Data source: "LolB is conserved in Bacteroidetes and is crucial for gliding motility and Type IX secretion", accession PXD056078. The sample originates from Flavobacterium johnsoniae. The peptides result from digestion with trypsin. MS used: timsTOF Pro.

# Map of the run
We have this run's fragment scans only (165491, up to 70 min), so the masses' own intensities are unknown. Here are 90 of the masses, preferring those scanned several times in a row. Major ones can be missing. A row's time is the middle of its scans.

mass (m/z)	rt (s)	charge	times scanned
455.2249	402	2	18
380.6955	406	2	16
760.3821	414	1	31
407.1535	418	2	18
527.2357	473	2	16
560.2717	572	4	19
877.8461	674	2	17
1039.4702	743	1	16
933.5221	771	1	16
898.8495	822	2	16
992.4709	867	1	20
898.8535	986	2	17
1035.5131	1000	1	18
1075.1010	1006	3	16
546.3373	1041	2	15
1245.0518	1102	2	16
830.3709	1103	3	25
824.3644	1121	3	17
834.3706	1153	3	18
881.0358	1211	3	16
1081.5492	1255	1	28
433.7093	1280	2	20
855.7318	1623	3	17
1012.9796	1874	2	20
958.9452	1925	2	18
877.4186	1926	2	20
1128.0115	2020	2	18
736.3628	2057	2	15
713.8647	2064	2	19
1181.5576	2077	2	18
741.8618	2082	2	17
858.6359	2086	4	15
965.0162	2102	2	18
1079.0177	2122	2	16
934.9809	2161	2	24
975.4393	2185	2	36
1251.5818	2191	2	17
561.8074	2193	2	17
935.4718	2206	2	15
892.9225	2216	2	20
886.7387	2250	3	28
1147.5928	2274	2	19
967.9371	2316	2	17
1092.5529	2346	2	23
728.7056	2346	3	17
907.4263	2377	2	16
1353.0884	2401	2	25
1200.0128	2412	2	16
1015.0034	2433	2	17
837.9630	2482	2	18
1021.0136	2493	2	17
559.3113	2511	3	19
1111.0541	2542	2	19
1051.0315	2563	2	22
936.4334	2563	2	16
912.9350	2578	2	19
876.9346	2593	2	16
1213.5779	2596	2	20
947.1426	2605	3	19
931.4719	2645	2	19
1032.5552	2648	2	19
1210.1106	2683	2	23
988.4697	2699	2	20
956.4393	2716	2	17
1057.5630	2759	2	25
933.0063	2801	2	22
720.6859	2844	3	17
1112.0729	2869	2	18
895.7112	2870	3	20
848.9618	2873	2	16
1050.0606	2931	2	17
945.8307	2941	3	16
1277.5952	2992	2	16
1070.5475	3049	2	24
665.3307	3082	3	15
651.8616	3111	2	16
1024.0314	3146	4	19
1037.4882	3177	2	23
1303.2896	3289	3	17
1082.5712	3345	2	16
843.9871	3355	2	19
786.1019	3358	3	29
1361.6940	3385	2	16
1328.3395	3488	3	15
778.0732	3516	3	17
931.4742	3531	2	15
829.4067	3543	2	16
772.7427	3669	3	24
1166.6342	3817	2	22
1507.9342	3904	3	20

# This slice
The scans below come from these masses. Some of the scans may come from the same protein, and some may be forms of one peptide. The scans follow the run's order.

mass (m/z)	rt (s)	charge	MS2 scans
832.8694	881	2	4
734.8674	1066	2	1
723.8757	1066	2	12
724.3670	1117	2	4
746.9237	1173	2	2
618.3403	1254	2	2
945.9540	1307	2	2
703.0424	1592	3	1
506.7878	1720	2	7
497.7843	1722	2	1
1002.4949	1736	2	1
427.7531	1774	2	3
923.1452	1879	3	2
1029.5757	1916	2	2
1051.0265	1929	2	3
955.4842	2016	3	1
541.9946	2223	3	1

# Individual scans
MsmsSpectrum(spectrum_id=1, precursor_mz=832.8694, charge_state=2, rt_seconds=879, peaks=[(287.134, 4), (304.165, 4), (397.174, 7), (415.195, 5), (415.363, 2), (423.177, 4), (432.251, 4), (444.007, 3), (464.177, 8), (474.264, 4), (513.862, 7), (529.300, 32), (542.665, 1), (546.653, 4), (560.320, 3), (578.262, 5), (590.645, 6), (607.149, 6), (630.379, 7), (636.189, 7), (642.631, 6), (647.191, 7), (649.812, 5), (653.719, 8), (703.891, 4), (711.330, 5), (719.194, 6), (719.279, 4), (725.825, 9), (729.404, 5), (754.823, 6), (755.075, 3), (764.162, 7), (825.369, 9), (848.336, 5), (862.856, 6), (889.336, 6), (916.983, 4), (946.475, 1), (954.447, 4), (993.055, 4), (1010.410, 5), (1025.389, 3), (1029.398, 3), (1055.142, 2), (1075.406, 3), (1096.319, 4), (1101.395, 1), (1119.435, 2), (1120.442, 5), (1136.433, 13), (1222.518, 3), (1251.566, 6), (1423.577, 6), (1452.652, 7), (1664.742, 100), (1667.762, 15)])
Annotated peaks: y4 432.251 | y5 +P 529.300 | y7 +TV 729.404 | y9 +GC[Carbamidomethyl] 946.475 | b3 +TNA 287.134 | b4 +Q 415.195 | b7 +GSC[Carbamidomethyl] 719.279 | b11 1136.433 | b11-NH3 1119.435 | prec 1664.742
Shortlist:
  TNAQGSC[Carbamidomethyl]GC[Carbamidomethyl]TVPTSPK | 75%

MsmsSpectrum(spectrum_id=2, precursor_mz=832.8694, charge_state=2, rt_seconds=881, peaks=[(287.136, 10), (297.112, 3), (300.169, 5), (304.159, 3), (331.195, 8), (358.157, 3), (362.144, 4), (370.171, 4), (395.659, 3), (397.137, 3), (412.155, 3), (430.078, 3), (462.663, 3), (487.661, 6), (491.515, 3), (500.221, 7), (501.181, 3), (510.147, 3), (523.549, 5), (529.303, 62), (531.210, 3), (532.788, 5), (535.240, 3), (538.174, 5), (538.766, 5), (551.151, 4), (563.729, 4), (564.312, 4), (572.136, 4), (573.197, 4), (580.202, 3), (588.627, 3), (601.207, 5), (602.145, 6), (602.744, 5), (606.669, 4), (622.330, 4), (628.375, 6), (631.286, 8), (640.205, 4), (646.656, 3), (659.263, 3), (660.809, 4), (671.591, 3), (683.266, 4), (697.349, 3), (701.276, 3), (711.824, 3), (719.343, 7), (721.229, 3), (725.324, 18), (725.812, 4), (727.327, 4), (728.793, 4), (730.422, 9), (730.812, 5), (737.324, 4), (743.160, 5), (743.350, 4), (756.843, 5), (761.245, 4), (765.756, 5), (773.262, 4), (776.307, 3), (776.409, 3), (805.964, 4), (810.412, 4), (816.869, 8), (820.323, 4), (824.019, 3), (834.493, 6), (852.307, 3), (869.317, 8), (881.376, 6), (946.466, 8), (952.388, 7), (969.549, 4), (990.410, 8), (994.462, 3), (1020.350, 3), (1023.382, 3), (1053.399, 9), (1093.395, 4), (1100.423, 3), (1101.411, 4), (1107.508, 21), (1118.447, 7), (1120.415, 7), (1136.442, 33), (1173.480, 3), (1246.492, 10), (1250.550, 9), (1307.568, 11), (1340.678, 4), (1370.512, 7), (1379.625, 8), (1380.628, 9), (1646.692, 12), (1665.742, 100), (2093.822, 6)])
Annotated peaks: y3 +SPK 331.195 | y5 +PT 529.303 | y6 +V 628.375 | y9 +GC[Carbamidomethyl]T 946.466 | y12 +GSC[Carbamidomethyl] 1250.550 | y14^2+ +AQ 725.324 | b3 +TNA 287.136 | b8 776.307 | b11 +C[Carbamidomethyl]TV 1136.442 | b7-H2O 701.276 | b10-NH3 1020.350 | b11-H2O 1118.447
Shortlist:
  TNAQGSC[Carbamidomethyl]GC[Carbamidomethyl]TVPTSPK | 99%

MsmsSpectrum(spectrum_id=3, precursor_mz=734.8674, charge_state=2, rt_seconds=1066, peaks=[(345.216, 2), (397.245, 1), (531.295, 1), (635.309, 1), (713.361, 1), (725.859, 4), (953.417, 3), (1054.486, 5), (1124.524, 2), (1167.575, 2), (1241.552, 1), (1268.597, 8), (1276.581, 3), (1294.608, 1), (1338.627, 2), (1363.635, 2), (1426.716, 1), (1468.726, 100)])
Annotated peaks: y3 +PTK 345.216 | y9 953.417 | y10 +T 1054.486 | y11 +I 1167.575 | y12 +T 1268.597 | b11 1124.524 | b4-H2O 397.245 | prec-H2O^2+ 725.859 | prec 1468.726
Shortlist:
  TVTITSNAEGQPTK with a sodium ion in place of a proton (+21.982 Da); the site is not settled | 40%

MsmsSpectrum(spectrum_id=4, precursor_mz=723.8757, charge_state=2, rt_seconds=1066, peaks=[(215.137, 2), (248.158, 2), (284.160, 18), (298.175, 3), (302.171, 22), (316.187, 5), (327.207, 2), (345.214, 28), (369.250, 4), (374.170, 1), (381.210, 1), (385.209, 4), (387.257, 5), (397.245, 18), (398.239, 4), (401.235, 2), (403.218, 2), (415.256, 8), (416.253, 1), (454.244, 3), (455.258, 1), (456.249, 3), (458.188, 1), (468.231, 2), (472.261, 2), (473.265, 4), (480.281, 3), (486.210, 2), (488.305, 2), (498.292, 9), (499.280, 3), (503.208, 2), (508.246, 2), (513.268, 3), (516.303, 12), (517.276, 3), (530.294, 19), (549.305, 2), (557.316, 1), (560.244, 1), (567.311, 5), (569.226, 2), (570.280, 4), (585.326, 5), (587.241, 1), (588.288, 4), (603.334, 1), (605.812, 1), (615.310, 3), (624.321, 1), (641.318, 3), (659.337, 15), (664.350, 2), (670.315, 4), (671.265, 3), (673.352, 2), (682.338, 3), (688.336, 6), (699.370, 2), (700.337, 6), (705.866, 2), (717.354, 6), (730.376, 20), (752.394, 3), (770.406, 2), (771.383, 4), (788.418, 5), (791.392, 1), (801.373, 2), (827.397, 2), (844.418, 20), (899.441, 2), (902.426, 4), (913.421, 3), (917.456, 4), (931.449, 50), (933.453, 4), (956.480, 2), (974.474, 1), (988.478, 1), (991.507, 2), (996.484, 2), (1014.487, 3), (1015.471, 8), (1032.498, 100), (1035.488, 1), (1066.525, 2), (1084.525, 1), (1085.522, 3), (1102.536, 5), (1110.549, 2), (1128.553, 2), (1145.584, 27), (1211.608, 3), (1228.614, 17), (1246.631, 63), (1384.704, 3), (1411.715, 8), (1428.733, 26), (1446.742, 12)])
Annotated peaks: y2 +TK 248.158 | y3 +P 345.214 | y5 +GQ 530.294 | y6 +E 659.337 | y7 +A 730.376 | y8 +N 844.418 | y9 +S 931.449 | y10 +T 1032.498 | y11 +I 1145.584 | y12 +T 1246.631 | y13^2+ +V 673.352 | b3 +TVT 302.171 | b4 +I 415.256 | b5 +T 516.303 | b6 +S 603.334 | b8 +NA 788.418 | b9 +E 917.456 | b10 +G 974.474 | b11 +Q 1102.536 | y3-H2O 327.207 | y4-H2O 455.258 | y4-NH3 456.249 | y5-NH3 513.268 | y8-NH3 827.397 | y10-H2O 1014.487 | y10-NH3 1015.471 | y11-NH3 1128.553 | y12-H2O 1228.614 | y12-NH3^2+ 615.310 | y13-H2O^2+ 664.350 | b3-H2O 284.160 | b4-H2O 397.245 | b5-H2O 498.292 | b6-H2O 585.326 | b7-H2O 699.370 | b8-H2O 770.406 | b8-NH3 771.383 | b9-H2O 899.441 | b11-H2O 1084.525 | b11-NH3 1085.522 | a5 488.305 | prec 1446.742 | internal-TI 215.137 | internal-TIT-H2O 298.175 | internal-TIT 316.187 | internal-TSNA 374.170 | internal-TITS 403.218
Shortlist:
  TVTITSNAEGQPTK | 99%

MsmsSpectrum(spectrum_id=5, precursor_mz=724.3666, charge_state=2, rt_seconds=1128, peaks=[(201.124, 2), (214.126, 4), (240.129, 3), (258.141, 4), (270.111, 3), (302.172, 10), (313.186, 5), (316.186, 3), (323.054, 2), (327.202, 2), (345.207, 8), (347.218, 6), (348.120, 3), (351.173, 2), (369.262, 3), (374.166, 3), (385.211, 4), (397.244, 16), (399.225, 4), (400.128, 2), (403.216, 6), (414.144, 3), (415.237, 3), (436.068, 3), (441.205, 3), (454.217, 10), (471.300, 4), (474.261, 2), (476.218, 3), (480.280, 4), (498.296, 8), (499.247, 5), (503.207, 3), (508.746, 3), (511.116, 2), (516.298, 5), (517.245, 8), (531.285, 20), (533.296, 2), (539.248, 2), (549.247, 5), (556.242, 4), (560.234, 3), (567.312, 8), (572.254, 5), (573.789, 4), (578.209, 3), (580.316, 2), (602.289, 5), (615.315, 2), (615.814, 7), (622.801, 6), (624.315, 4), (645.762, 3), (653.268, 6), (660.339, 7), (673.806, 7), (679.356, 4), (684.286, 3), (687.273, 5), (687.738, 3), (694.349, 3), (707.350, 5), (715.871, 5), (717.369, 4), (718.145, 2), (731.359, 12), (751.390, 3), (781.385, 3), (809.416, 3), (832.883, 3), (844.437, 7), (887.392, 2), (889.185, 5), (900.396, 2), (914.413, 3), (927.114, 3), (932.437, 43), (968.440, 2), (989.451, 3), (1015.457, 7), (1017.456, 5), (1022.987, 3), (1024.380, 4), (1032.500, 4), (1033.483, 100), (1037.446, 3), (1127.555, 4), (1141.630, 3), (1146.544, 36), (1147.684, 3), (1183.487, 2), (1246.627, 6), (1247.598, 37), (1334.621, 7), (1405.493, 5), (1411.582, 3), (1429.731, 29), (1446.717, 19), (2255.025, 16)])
Against scan 4, this peptide measures about 0.98 Da heavier. Shared peaks include scan 4's b3, b5 and y3. Moved by the same mass: scan 4's y5 to 531.285, y7 to 731.359, y9 to 932.437, y10 to 1033.483, y11 to 1146.544.
Annotated peaks: y3 +PTK 345.207 | y4 +Q[Deamidated] 474.261 | y5 +G 531.285 | y7 +AE 731.359 | y9 +SN 932.437 | y10 +T 1033.483 | y10^2+ 517.245 | y11 +I 1146.544 | y11^2+ 573.789 | y12 +T 1247.598 | y12^2+ 624.315 | b2 +TV 201.124 | b3 +T 302.172 | b5 +IT 516.298 | b7 +SN 717.369 | y3-H2O 327.202 | y9-H2O 914.413 | y10-H2O 1015.457 | y12-H2O^2+ 615.315 | b4-H2O 397.244 | b5-H2O 498.296 | internal-TIT 316.186 | internal-TSNA 374.166
Shortlist:
  TVTITSNAEGQ[Deamidated]PTK | 98%

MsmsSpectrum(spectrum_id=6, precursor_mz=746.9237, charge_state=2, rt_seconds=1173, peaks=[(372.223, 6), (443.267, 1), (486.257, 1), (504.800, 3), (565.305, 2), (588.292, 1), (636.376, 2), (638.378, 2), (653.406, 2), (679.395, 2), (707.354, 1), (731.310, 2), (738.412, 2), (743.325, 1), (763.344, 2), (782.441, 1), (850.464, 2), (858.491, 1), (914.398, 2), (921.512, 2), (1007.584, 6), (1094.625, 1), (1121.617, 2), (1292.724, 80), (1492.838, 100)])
Annotated peaks: y4 372.223 | y5 +A 443.267 | y7 +PI 653.406 | y8 +E 782.441 | y10 +PK 1007.584 | y11 +S 1094.625 | y13 +PT 1292.724 | b5 486.257 | b11 1121.617 | y7-NH3 636.376 | b6-H2O 565.305 | prec-NH3^2+ 738.412 | prec 1492.838
Shortlist:
  TVPTSPKEPIAPGAK | 99%

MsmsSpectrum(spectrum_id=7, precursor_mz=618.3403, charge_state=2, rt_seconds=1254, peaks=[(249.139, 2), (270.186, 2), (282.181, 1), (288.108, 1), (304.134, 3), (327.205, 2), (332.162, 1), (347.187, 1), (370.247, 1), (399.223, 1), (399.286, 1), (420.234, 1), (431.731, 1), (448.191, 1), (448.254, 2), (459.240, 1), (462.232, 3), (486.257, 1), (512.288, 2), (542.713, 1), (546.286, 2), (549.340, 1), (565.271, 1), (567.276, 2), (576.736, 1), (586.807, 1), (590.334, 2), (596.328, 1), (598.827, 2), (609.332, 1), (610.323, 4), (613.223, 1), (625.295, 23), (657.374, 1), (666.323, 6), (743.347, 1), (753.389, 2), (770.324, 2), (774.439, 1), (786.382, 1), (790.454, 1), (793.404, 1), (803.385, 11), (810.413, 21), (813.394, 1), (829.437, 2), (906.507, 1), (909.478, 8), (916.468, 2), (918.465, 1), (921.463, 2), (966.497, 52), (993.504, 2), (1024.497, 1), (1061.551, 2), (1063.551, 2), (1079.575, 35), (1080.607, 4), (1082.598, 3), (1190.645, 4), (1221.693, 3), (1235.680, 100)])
Annotated peaks: y4 462.232 | y5 +Y 625.295 | y6 +K[Carbamidomethyl] 810.413 | y7 +V 909.478 | y8 +G 966.497 | y9 +I 1079.575 | b3 +GVI 270.186 | b4 +G 327.205 | b7 +VK[Carbamidomethyl]Y 774.439 | b10 +ATD 1061.551 | prec-H2O^2+ 609.332 | prec 1235.680 | internal-VK[Carbamidomethyl]Y 448.254
Shortlist:
  GVIGVK[Carbamidomethyl]YATDR | 75%

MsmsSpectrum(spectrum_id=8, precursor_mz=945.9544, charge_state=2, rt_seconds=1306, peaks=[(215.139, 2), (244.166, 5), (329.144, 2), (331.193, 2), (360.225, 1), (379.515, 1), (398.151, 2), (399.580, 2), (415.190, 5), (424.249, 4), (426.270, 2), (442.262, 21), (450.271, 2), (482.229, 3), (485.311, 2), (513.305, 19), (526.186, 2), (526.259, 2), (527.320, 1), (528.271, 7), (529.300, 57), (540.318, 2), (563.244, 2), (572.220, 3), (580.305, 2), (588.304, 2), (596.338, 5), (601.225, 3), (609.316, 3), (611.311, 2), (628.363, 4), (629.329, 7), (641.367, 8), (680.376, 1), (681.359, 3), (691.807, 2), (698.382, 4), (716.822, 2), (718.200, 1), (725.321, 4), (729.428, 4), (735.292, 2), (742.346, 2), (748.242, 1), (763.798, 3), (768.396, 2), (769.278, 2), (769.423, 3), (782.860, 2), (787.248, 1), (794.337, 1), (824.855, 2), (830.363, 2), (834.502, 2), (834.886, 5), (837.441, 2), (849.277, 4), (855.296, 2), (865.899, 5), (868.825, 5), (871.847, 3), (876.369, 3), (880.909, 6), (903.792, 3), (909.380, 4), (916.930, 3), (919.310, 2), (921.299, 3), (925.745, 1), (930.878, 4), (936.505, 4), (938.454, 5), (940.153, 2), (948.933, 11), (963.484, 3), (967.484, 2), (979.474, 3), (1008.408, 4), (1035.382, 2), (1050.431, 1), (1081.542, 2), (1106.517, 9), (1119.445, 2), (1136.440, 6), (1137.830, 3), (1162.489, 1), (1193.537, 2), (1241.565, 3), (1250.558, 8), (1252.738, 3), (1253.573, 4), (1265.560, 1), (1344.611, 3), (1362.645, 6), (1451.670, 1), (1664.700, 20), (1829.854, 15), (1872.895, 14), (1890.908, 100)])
Relative to scan 2, the neutral mass is about 226.17 Da heavier. Shared peaks include scan 2's y3, y5, y6, y12 and y14^2+. Moved by the same mass: scan 2's b3 to 513.305 (b5 here).
Annotated peaks: y2 +PK 244.166 | y3 +S 331.193 | y5 +PT 529.300 | y6 +V 628.363 | y7 +T 729.428 | y10 +C[Carbamidomethyl]GC[Carbamidomethyl] 1106.517 | y11 +S 1193.537 | y12 +G 1250.558 | y14^2+ +AQ 725.321 | b4 442.262 | b5 +A 513.305 | b6 +Q 641.367 | b7 +G 698.382 | b11 1162.489 | y14-NH3^2+ 716.822 | y17-NH3^2+ 880.909 | b4-H2O 424.249 | b7-H2O 680.376 | b7-NH3 681.359 | b8-NH3 768.396 | b13-H2O 1344.611 | a5 485.311 | prec 1890.908
Shortlist:
  IITNAQGSC[Carbamidomethyl]GC[Carbamidomethyl]TVPTSPK | 99%

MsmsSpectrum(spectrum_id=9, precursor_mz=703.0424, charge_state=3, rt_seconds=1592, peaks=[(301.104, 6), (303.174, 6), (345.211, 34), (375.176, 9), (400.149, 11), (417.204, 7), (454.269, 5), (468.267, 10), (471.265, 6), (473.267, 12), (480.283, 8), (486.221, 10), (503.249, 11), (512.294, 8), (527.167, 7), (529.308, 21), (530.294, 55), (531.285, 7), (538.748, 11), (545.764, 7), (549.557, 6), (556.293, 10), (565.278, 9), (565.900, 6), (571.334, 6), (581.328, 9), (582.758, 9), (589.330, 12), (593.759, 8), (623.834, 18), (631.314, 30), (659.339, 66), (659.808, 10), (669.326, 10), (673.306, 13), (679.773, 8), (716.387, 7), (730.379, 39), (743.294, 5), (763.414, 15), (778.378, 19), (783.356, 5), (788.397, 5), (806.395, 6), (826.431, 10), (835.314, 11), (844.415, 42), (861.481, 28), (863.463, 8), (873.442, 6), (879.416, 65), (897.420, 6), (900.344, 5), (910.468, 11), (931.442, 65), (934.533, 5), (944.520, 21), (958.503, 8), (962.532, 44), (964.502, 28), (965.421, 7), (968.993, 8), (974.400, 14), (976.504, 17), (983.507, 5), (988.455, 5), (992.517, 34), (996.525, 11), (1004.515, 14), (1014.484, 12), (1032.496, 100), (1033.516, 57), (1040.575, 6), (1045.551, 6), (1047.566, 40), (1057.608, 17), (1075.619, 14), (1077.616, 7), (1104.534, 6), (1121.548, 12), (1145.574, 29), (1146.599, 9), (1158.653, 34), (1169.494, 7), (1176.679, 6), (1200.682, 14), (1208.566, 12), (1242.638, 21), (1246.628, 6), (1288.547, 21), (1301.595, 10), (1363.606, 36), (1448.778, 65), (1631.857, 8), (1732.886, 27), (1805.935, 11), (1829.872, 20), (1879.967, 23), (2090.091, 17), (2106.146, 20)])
Relative to scan 4, this peptide measures about 660.37 Da heavier. Shared peaks include scan 4's y5, y6, y7, y8, y9, y10, y11 and y12. Moved by the same mass: scan 4's b3 to 962.532 (b9 here), b4 to 1075.619 (b10 here), b5 to 1176.679 (b11 here), b8 to 1448.778 (b14 here).
Annotated peaks: y3 +PTK 345.211 | y4 +Q 473.267 | y5 +G 530.294 | y6 +E 659.339 | y7 +A 730.379 | y8 +N 844.415 | y9 +S 931.442 | y10 +T 1032.496 | y11 +I 1145.574 | y12 +T 1246.628 | y15 +K[Carbamidomethyl]TV 1631.857 | y16 +T 1732.886 | y17 +F 1879.967 | y19^2+ +GA 1004.515 | b8 861.481 | b9 +T 962.532 | b10 +I 1075.619 | b11 +T 1176.679 | b14 +SNA 1448.778 | y10-H2O 1014.484 | b9-H2O 944.520 | b10-H2O 1057.608 | b10-H2O^2+ 529.308 | b11-H2O 1158.653 | b12-NH3^2+ 623.834 | b14-NH3^2+ 716.387 | b17-NH3^2+ 873.442 | a9 934.533
Shortlist:
  VGAFTK[Carbamidomethyl]TVTITSNAEGQPTK | 70%

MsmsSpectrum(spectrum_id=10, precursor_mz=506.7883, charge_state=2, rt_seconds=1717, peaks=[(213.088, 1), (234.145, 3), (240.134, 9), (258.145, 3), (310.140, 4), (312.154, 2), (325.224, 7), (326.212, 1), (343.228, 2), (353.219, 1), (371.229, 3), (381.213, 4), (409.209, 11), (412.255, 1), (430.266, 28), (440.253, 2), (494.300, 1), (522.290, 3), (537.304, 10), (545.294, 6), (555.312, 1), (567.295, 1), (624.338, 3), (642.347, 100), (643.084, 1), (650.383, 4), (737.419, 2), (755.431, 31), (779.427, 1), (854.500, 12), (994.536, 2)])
Annotated peaks: y2 +KS 234.145 | y4 +PV 430.266 | y5 +D 545.294 | y6 +P 642.347 | y7 +L 755.431 | y8 +V 854.500 | b3 +GTV 258.145 | b4 +L 371.229 | b8 779.427 | y4-H2O 412.255 | y6-H2O 624.338 | y7-H2O 737.419 | b3-H2O 240.134 | b4-H2O 353.219 | internal-PD 213.088 | internal-PDP 310.140 | internal-DPV 312.154 | internal-PVK 325.224 | internal-PDPV 409.209 | internal-DPVK 440.253 | internal-PDPVK 537.304
Shortlist:
  GTVLPDPVKS | 99%

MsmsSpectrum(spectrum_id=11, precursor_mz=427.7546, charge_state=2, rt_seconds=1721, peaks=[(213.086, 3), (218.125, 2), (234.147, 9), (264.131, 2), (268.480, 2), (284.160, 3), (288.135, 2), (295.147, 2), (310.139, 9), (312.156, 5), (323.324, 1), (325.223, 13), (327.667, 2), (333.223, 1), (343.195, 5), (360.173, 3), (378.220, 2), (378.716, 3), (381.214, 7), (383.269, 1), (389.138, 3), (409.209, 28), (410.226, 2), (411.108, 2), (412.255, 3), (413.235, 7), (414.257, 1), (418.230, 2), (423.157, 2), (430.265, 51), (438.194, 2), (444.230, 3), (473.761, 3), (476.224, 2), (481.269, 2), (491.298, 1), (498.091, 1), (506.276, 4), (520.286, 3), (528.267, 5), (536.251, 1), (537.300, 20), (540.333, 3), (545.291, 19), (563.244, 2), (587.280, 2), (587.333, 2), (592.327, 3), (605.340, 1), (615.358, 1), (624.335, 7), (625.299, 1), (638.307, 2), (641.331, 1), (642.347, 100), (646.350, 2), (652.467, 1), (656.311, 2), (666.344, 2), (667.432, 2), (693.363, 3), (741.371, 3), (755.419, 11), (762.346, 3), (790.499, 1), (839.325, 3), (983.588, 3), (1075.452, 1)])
Against scan 10, the neutral mass is about 158.07 Da lighter. The peaks in common include scan 10's y2, y4, y5, y6 and y7.
Annotated peaks: y2 +KS 234.147 | y4 +PV 430.265 | y5 +D 545.291 | y6 +P 642.347 | y7 +L 755.419 | y7^2+ 378.220 | y4-H2O 412.255 | y4-NH3 413.235 | y5-NH3 528.267 | y6-H2O 624.335 | internal-PD 213.086 | internal-PDP 310.139 | internal-DPV 312.156 | internal-PVK 325.223 | internal-PDPV 409.209 | internal-PDPVK 537.300
Shortlist:
  VLPDPVKS | 99%

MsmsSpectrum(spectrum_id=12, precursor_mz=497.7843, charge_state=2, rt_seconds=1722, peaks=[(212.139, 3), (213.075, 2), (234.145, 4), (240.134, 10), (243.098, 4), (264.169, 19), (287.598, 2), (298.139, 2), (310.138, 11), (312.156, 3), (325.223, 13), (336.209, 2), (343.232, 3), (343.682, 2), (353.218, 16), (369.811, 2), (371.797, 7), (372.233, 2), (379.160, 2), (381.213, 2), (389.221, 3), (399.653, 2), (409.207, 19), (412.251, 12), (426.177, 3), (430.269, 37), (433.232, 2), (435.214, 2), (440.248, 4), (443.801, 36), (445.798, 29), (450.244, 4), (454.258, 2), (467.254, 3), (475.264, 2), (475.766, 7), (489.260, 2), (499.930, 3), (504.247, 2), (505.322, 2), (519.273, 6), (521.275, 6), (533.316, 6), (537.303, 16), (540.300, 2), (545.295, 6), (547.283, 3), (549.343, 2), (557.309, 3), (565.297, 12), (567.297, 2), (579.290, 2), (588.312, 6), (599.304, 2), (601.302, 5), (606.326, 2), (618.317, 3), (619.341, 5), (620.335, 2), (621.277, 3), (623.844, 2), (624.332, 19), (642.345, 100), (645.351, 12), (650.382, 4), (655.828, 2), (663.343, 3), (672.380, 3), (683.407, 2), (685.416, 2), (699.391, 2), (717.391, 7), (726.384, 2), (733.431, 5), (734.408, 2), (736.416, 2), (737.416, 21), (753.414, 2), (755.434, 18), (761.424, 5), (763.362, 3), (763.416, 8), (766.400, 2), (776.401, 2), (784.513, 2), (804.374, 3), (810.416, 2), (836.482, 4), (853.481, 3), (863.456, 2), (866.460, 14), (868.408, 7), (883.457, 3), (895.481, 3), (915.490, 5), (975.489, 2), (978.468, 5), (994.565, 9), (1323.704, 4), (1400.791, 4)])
Relative to scan 10, the neutral mass is about 18.01 Da lighter. Recurring here: that scan's y2, y4, y5, y6 and y7. Shifted by that mass: scan 10's b3 to 240.134, b4 to 353.218, b8 to 761.424.
Annotated peaks: y2 +KS 234.145 | y4 +PV 430.269 | y5 +D 545.295 | y6 +P 642.345 | y7 +L 755.434 | b3 +GT[Dehydrated]V 240.134 | b4 +L 353.218 | b6 +PD 565.297 | b8 +PV 761.424 | y4-H2O 412.251 | y6-H2O 624.332 | y7-H2O 737.416 | y8-H2O 836.482 | b6-H2O 547.283 | a3 212.139 | a4 325.223 | a6 537.303 | internal-PDP 310.138 | internal-DPV 312.156 | internal-PDPV 409.207 | internal-DPVK 440.248
Shortlist:
  GT[Dehydrated]VLPDPVKS | 80%

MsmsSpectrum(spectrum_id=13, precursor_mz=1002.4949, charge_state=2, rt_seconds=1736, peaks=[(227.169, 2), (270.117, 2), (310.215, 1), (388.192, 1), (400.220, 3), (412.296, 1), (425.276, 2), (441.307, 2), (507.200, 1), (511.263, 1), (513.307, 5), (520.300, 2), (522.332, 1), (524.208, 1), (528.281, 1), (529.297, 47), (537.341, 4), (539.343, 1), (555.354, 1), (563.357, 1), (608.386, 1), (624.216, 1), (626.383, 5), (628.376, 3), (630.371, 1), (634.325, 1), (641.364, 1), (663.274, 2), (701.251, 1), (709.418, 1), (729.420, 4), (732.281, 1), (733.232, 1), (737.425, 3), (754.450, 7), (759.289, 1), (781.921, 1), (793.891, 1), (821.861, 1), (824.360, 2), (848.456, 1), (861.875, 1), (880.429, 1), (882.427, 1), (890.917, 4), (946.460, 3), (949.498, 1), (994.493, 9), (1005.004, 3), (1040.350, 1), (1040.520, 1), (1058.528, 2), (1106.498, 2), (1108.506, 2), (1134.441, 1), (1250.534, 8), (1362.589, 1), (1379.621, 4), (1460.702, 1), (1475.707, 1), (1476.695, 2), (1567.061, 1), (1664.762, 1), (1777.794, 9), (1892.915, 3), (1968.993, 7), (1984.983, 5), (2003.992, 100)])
Compared with scan 8, the neutral mass is about 113.08 Da heavier. Shared peaks include that scan's y5, y6, y7, y10 and y12. Moved by the same mass: that scan's b4 to 555.354 (b5 here), b5 to 626.383 (b6 here), b6 to 754.450 (b7 here).
Annotated peaks: y5 529.297 | y6 +V 628.376 | y7 +T 729.420 | y9 +GC[Carbamidomethyl] 946.460 | y10 +C[Carbamidomethyl] 1106.498 | y12 +GS 1250.534 | y16 1664.762 | y17 +I 1777.794 | b4 441.307 | b5 +N 555.354 | b6 +A 626.383 | b7 +Q 754.450 | b10 +GSC[Carbamidomethyl] 1058.528 | b14 1475.707 | y16-NH3^2+ 824.360 | b5-H2O 537.341 | b6-H2O 608.386 | b7-NH3 737.425 | b10-H2O 1040.520 | prec 2003.992 | internal-ITNA 400.220
Shortlist:
  LIITNAQGSC[Carbamidomethyl]GC[Carbamidomethyl]TVPTSPK | 99%

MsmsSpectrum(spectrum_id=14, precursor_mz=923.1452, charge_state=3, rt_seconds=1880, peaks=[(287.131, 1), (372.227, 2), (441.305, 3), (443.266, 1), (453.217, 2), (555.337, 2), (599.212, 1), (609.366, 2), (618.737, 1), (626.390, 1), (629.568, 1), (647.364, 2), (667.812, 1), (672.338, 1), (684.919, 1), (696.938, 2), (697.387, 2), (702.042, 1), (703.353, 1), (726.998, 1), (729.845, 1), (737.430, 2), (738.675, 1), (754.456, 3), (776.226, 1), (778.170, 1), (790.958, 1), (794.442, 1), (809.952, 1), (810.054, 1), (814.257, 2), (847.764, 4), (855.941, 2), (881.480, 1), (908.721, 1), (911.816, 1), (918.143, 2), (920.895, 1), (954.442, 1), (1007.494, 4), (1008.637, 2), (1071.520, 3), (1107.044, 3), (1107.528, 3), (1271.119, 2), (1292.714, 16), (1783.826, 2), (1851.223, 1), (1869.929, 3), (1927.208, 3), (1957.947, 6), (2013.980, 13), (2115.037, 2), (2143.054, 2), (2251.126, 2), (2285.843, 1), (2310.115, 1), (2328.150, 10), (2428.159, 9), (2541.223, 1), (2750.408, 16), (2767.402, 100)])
Relative to scan 13, the neutral mass is about 763.44 Da heavier. Shared peaks include that scan's b4, b6 and b7. Shifted by that mass: scan 13's y5 to 1292.714 (y13 here), y10 to 1869.929 (y18 here), y12 to 2013.980 (y20 here), y16 to 2428.159 (y24 here), y17 to 2541.223 (y25 here).
Annotated peaks: y4 372.227 | y5 +A 443.266 | y13 1292.714 | y18 1869.929 | y20 +GS 2013.980 | y20^2+ 1007.494 | y21^2+ +Q 1071.520 | y22^2+ +A 1107.044 | y24 +TN 2428.159 | y25 +I 2541.223 | y25^2+ 1271.119 | b4 441.305 | b6 +NA 626.390 | b7 +Q 754.456 | b20 2115.037 | y23-NH3 2310.115 | b6-NH3 609.366 | b7-NH3 737.430 | b8-NH3 794.442 | b9-NH3 881.480
Shortlist:
  LIITNAQGSC[Carbamidomethyl]GC[Carbamidomethyl]TVPTSPKEPIAPGAK | 90%

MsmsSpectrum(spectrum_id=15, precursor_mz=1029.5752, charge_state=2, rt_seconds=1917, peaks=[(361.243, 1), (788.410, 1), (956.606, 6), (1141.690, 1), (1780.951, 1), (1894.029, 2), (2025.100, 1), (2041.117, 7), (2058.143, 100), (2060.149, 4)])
Annotated peaks: y3 +TIK 361.243 | y8 956.606 | y10 +GQ 1141.690 | b8 788.410 | b17-H2O 1780.951 | b18-H2O 1894.029 | prec 2058.143
Shortlist:
  TVTITSNAEGQPTK[Carbamidomethyl]VLTIK | 35%

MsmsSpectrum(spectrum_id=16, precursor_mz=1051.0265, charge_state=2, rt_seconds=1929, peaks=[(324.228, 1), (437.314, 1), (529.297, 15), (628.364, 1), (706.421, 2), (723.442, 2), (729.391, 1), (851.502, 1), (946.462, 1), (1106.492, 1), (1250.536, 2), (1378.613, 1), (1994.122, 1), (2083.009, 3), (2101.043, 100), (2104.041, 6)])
Compared with scan 13, this peptide measures about 97.06 Da heavier. The peaks in common include scan 13's y5, y6, y9, y10 and y12. Moved by the same mass: that scan's b6 to 723.442 (b7 here), b7 to 851.502 (b8 here).
Annotated peaks: y5 529.297 | y6 +V 628.364 | y9 +GC[Carbamidomethyl]T 946.462 | y10 +C[Carbamidomethyl] 1106.492 | y12 +GS 1250.536 | y13 +Q 1378.613 | b3 +PLI 324.228 | b4 +I 437.314 | b7 +TNA 723.442 | b8 +Q 851.502 | b7-NH3 706.421 | prec 2101.043
Shortlist:
  PLIITNAQGSC[Carbamidomethyl]GC[Carbamidomethyl]TVPTSPK | 90%

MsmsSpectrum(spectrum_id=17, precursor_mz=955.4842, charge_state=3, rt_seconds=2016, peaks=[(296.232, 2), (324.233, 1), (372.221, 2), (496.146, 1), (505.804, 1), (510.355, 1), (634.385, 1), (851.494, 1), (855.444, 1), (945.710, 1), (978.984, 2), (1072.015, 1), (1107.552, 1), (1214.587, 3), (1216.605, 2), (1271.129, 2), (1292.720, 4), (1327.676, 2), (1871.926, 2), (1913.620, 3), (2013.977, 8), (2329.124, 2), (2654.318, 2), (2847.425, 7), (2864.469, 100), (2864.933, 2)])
Against scan 14, the neutral mass is about 97.02 Da heavier. The peaks in common include that scan's y4, y13, y20 and y25^2+.
Annotated peaks: y4 372.221 | y13 1292.720 | y17^2+ 855.444 | y19^2+ +SC[Carbamidomethyl] 978.984 | y20 +G 2013.977 | y24^2+ 1214.587 | y25^2+ +I 1271.129 | y26 +I 2654.318 | y26^2+ 1327.676 | b3 +PLI 324.233 | b8 851.494 | b6-H2O 634.385 | a3 296.232 | prec 2864.469
Shortlist:
  PLIITNAQGSC[Carbamidomethyl]GC[Carbamidomethyl]TVPTSPKEPIAPGAK | 90%

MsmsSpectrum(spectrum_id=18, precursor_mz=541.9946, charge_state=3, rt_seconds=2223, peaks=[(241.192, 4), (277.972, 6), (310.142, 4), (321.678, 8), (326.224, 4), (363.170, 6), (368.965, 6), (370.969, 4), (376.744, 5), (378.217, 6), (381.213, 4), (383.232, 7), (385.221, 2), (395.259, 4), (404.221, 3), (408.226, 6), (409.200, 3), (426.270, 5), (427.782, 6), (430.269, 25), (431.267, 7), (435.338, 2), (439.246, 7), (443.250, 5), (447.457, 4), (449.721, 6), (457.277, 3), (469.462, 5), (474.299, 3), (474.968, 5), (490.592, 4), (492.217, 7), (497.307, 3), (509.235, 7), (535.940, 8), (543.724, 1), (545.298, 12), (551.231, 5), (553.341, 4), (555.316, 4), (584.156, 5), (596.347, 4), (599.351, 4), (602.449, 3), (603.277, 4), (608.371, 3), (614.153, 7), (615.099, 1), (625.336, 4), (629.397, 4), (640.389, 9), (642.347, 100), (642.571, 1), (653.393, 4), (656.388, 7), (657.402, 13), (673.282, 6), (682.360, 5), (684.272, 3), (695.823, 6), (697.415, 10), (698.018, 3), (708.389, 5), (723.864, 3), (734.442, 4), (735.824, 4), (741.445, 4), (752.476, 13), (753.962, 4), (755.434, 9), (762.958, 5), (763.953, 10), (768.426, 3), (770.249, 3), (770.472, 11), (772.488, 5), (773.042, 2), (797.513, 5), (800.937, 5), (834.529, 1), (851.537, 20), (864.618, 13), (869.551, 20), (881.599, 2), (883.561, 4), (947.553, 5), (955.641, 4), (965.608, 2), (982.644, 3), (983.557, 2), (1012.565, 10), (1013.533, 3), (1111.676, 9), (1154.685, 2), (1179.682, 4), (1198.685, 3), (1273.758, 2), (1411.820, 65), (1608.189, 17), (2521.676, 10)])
Against scan 10, the neutral mass is about 611.40 Da heavier. Shared peaks include scan 10's y4, y5, y6 and y7. Shifted by that mass: scan 10's b3 to 869.551 (b8 here), b4 to 982.644 (b9 here).
Annotated peaks: y4 430.269 | y5 +D 545.298 | y6 +P 642.347 | y6^2+ 321.678 | y7 +L 755.434 | y7^2+ 378.217 | y10 +GTV 1012.565 | y11^2+ +K[Carbamidomethyl] 599.351 | y13 +TI 1411.820 | y14^2+ +L 762.958 | b7 770.472 | b8 +V 869.551 | b9 +L 982.644 | y11-H2O 1179.682 | y13-H2O^2+ 697.415 | y14-H2O^2+ 753.962 | b7-H2O 752.476 | b7-H2O^2+ 376.744 | b8-H2O 851.537 | b8-H2O^2+ 426.270 | b9-NH3 965.608 | b12-H2O 1273.758 | internal-PDP 310.142 | internal-TIK[Carbamidomethyl]G 457.277
Shortlist:
  VLTIK[Carbamidomethyl]GTVLPDPVKS | 75%

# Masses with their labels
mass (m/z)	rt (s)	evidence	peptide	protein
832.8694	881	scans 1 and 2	TNAQGSC[Carbamidomethyl]GC[Carbamidomethyl]TVPTSPK	DUF1573 domain-containing protein (A5FJ62)
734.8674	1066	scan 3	TVTITSNAEGQPTK, carrying a sodium ion in place of a proton (+21.982 Da) at an undetermined site (only a guess)	DUF1573 domain-containing protein (A5FJ62), if the peptide is right
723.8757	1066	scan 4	TVTITSNAEGQPTK	DUF1573 domain-containing protein (A5FJ62)
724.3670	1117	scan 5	TVTITSNAEGQ[Deamidated]PTK	DUF1573 domain-containing protein (A5FJ62)
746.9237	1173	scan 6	TVPTSPKEPIAPGAK	DUF1573 domain-containing protein (A5FJ62)
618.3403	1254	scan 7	GVIGVK[Carbamidomethyl]YATDR (uncertain)	DUF1573 domain-containing protein (A5FJ62), if the peptide is right
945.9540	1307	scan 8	IITNAQGSC[Carbamidomethyl]GC[Carbamidomethyl]TVPTSPK	DUF1573 domain-containing protein (A5FJ62)
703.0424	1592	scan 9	VGAFTK[Carbamidomethyl]TVTITSNAEGQPTK (uncertain)	DUF1573 domain-containing protein (A5FJ62), if the peptide is right
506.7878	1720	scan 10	GTVLPDPVKS	DUF1573 domain-containing protein (A5FJ62)
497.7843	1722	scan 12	GT[Dehydrated]VLPDPVKS (uncertain)	DUF1573 domain-containing protein (A5FJ62), if the peptide is right
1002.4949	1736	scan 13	LIITNAQGSC[Carbamidomethyl]GC[Carbamidomethyl]TVPTSPK	DUF1573 domain-containing protein (A5FJ62)
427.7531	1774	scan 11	VLPDPVKS	DUF1573 domain-containing protein (A5FJ62)
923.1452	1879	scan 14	LIITNAQGSC[Carbamidomethyl]GC[Carbamidomethyl]TVPTSPKEPIAPGAK	DUF1573 domain-containing protein (A5FJ62)
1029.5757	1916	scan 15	TVTITSNAEGQPTK[Carbamidomethyl]VLTIK (only a guess)	DUF1573 domain-containing protein (A5FJ62), if the peptide is right
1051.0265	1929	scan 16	PLIITNAQGSC[Carbamidomethyl]GC[Carbamidomethyl]TVPTSPK	DUF1573 domain-containing protein (A5FJ62)
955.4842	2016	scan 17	PLIITNAQGSC[Carbamidomethyl]GC[Carbamidomethyl]TVPTSPKEPIAPGAK	DUF1573 domain-containing protein (A5FJ62)
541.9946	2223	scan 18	VLTIK[Carbamidomethyl]GTVLPDPVKS (uncertain)	DUF1573 domain-containing protein (A5FJ62), if the peptide is right

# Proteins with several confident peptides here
- Scans 2, 4, 5, 6, 8, 10, 11, 13, 14, 16 and 17: 10 peptides of DUF1573 domain-containing protein (Fjoh_1722, A5FJ62). These scans cover residues 72-99, 117-130 and 136-145 of its 145 residues. Scans 1, 3, 7, 9, 12, 15 and 18 may belong here too.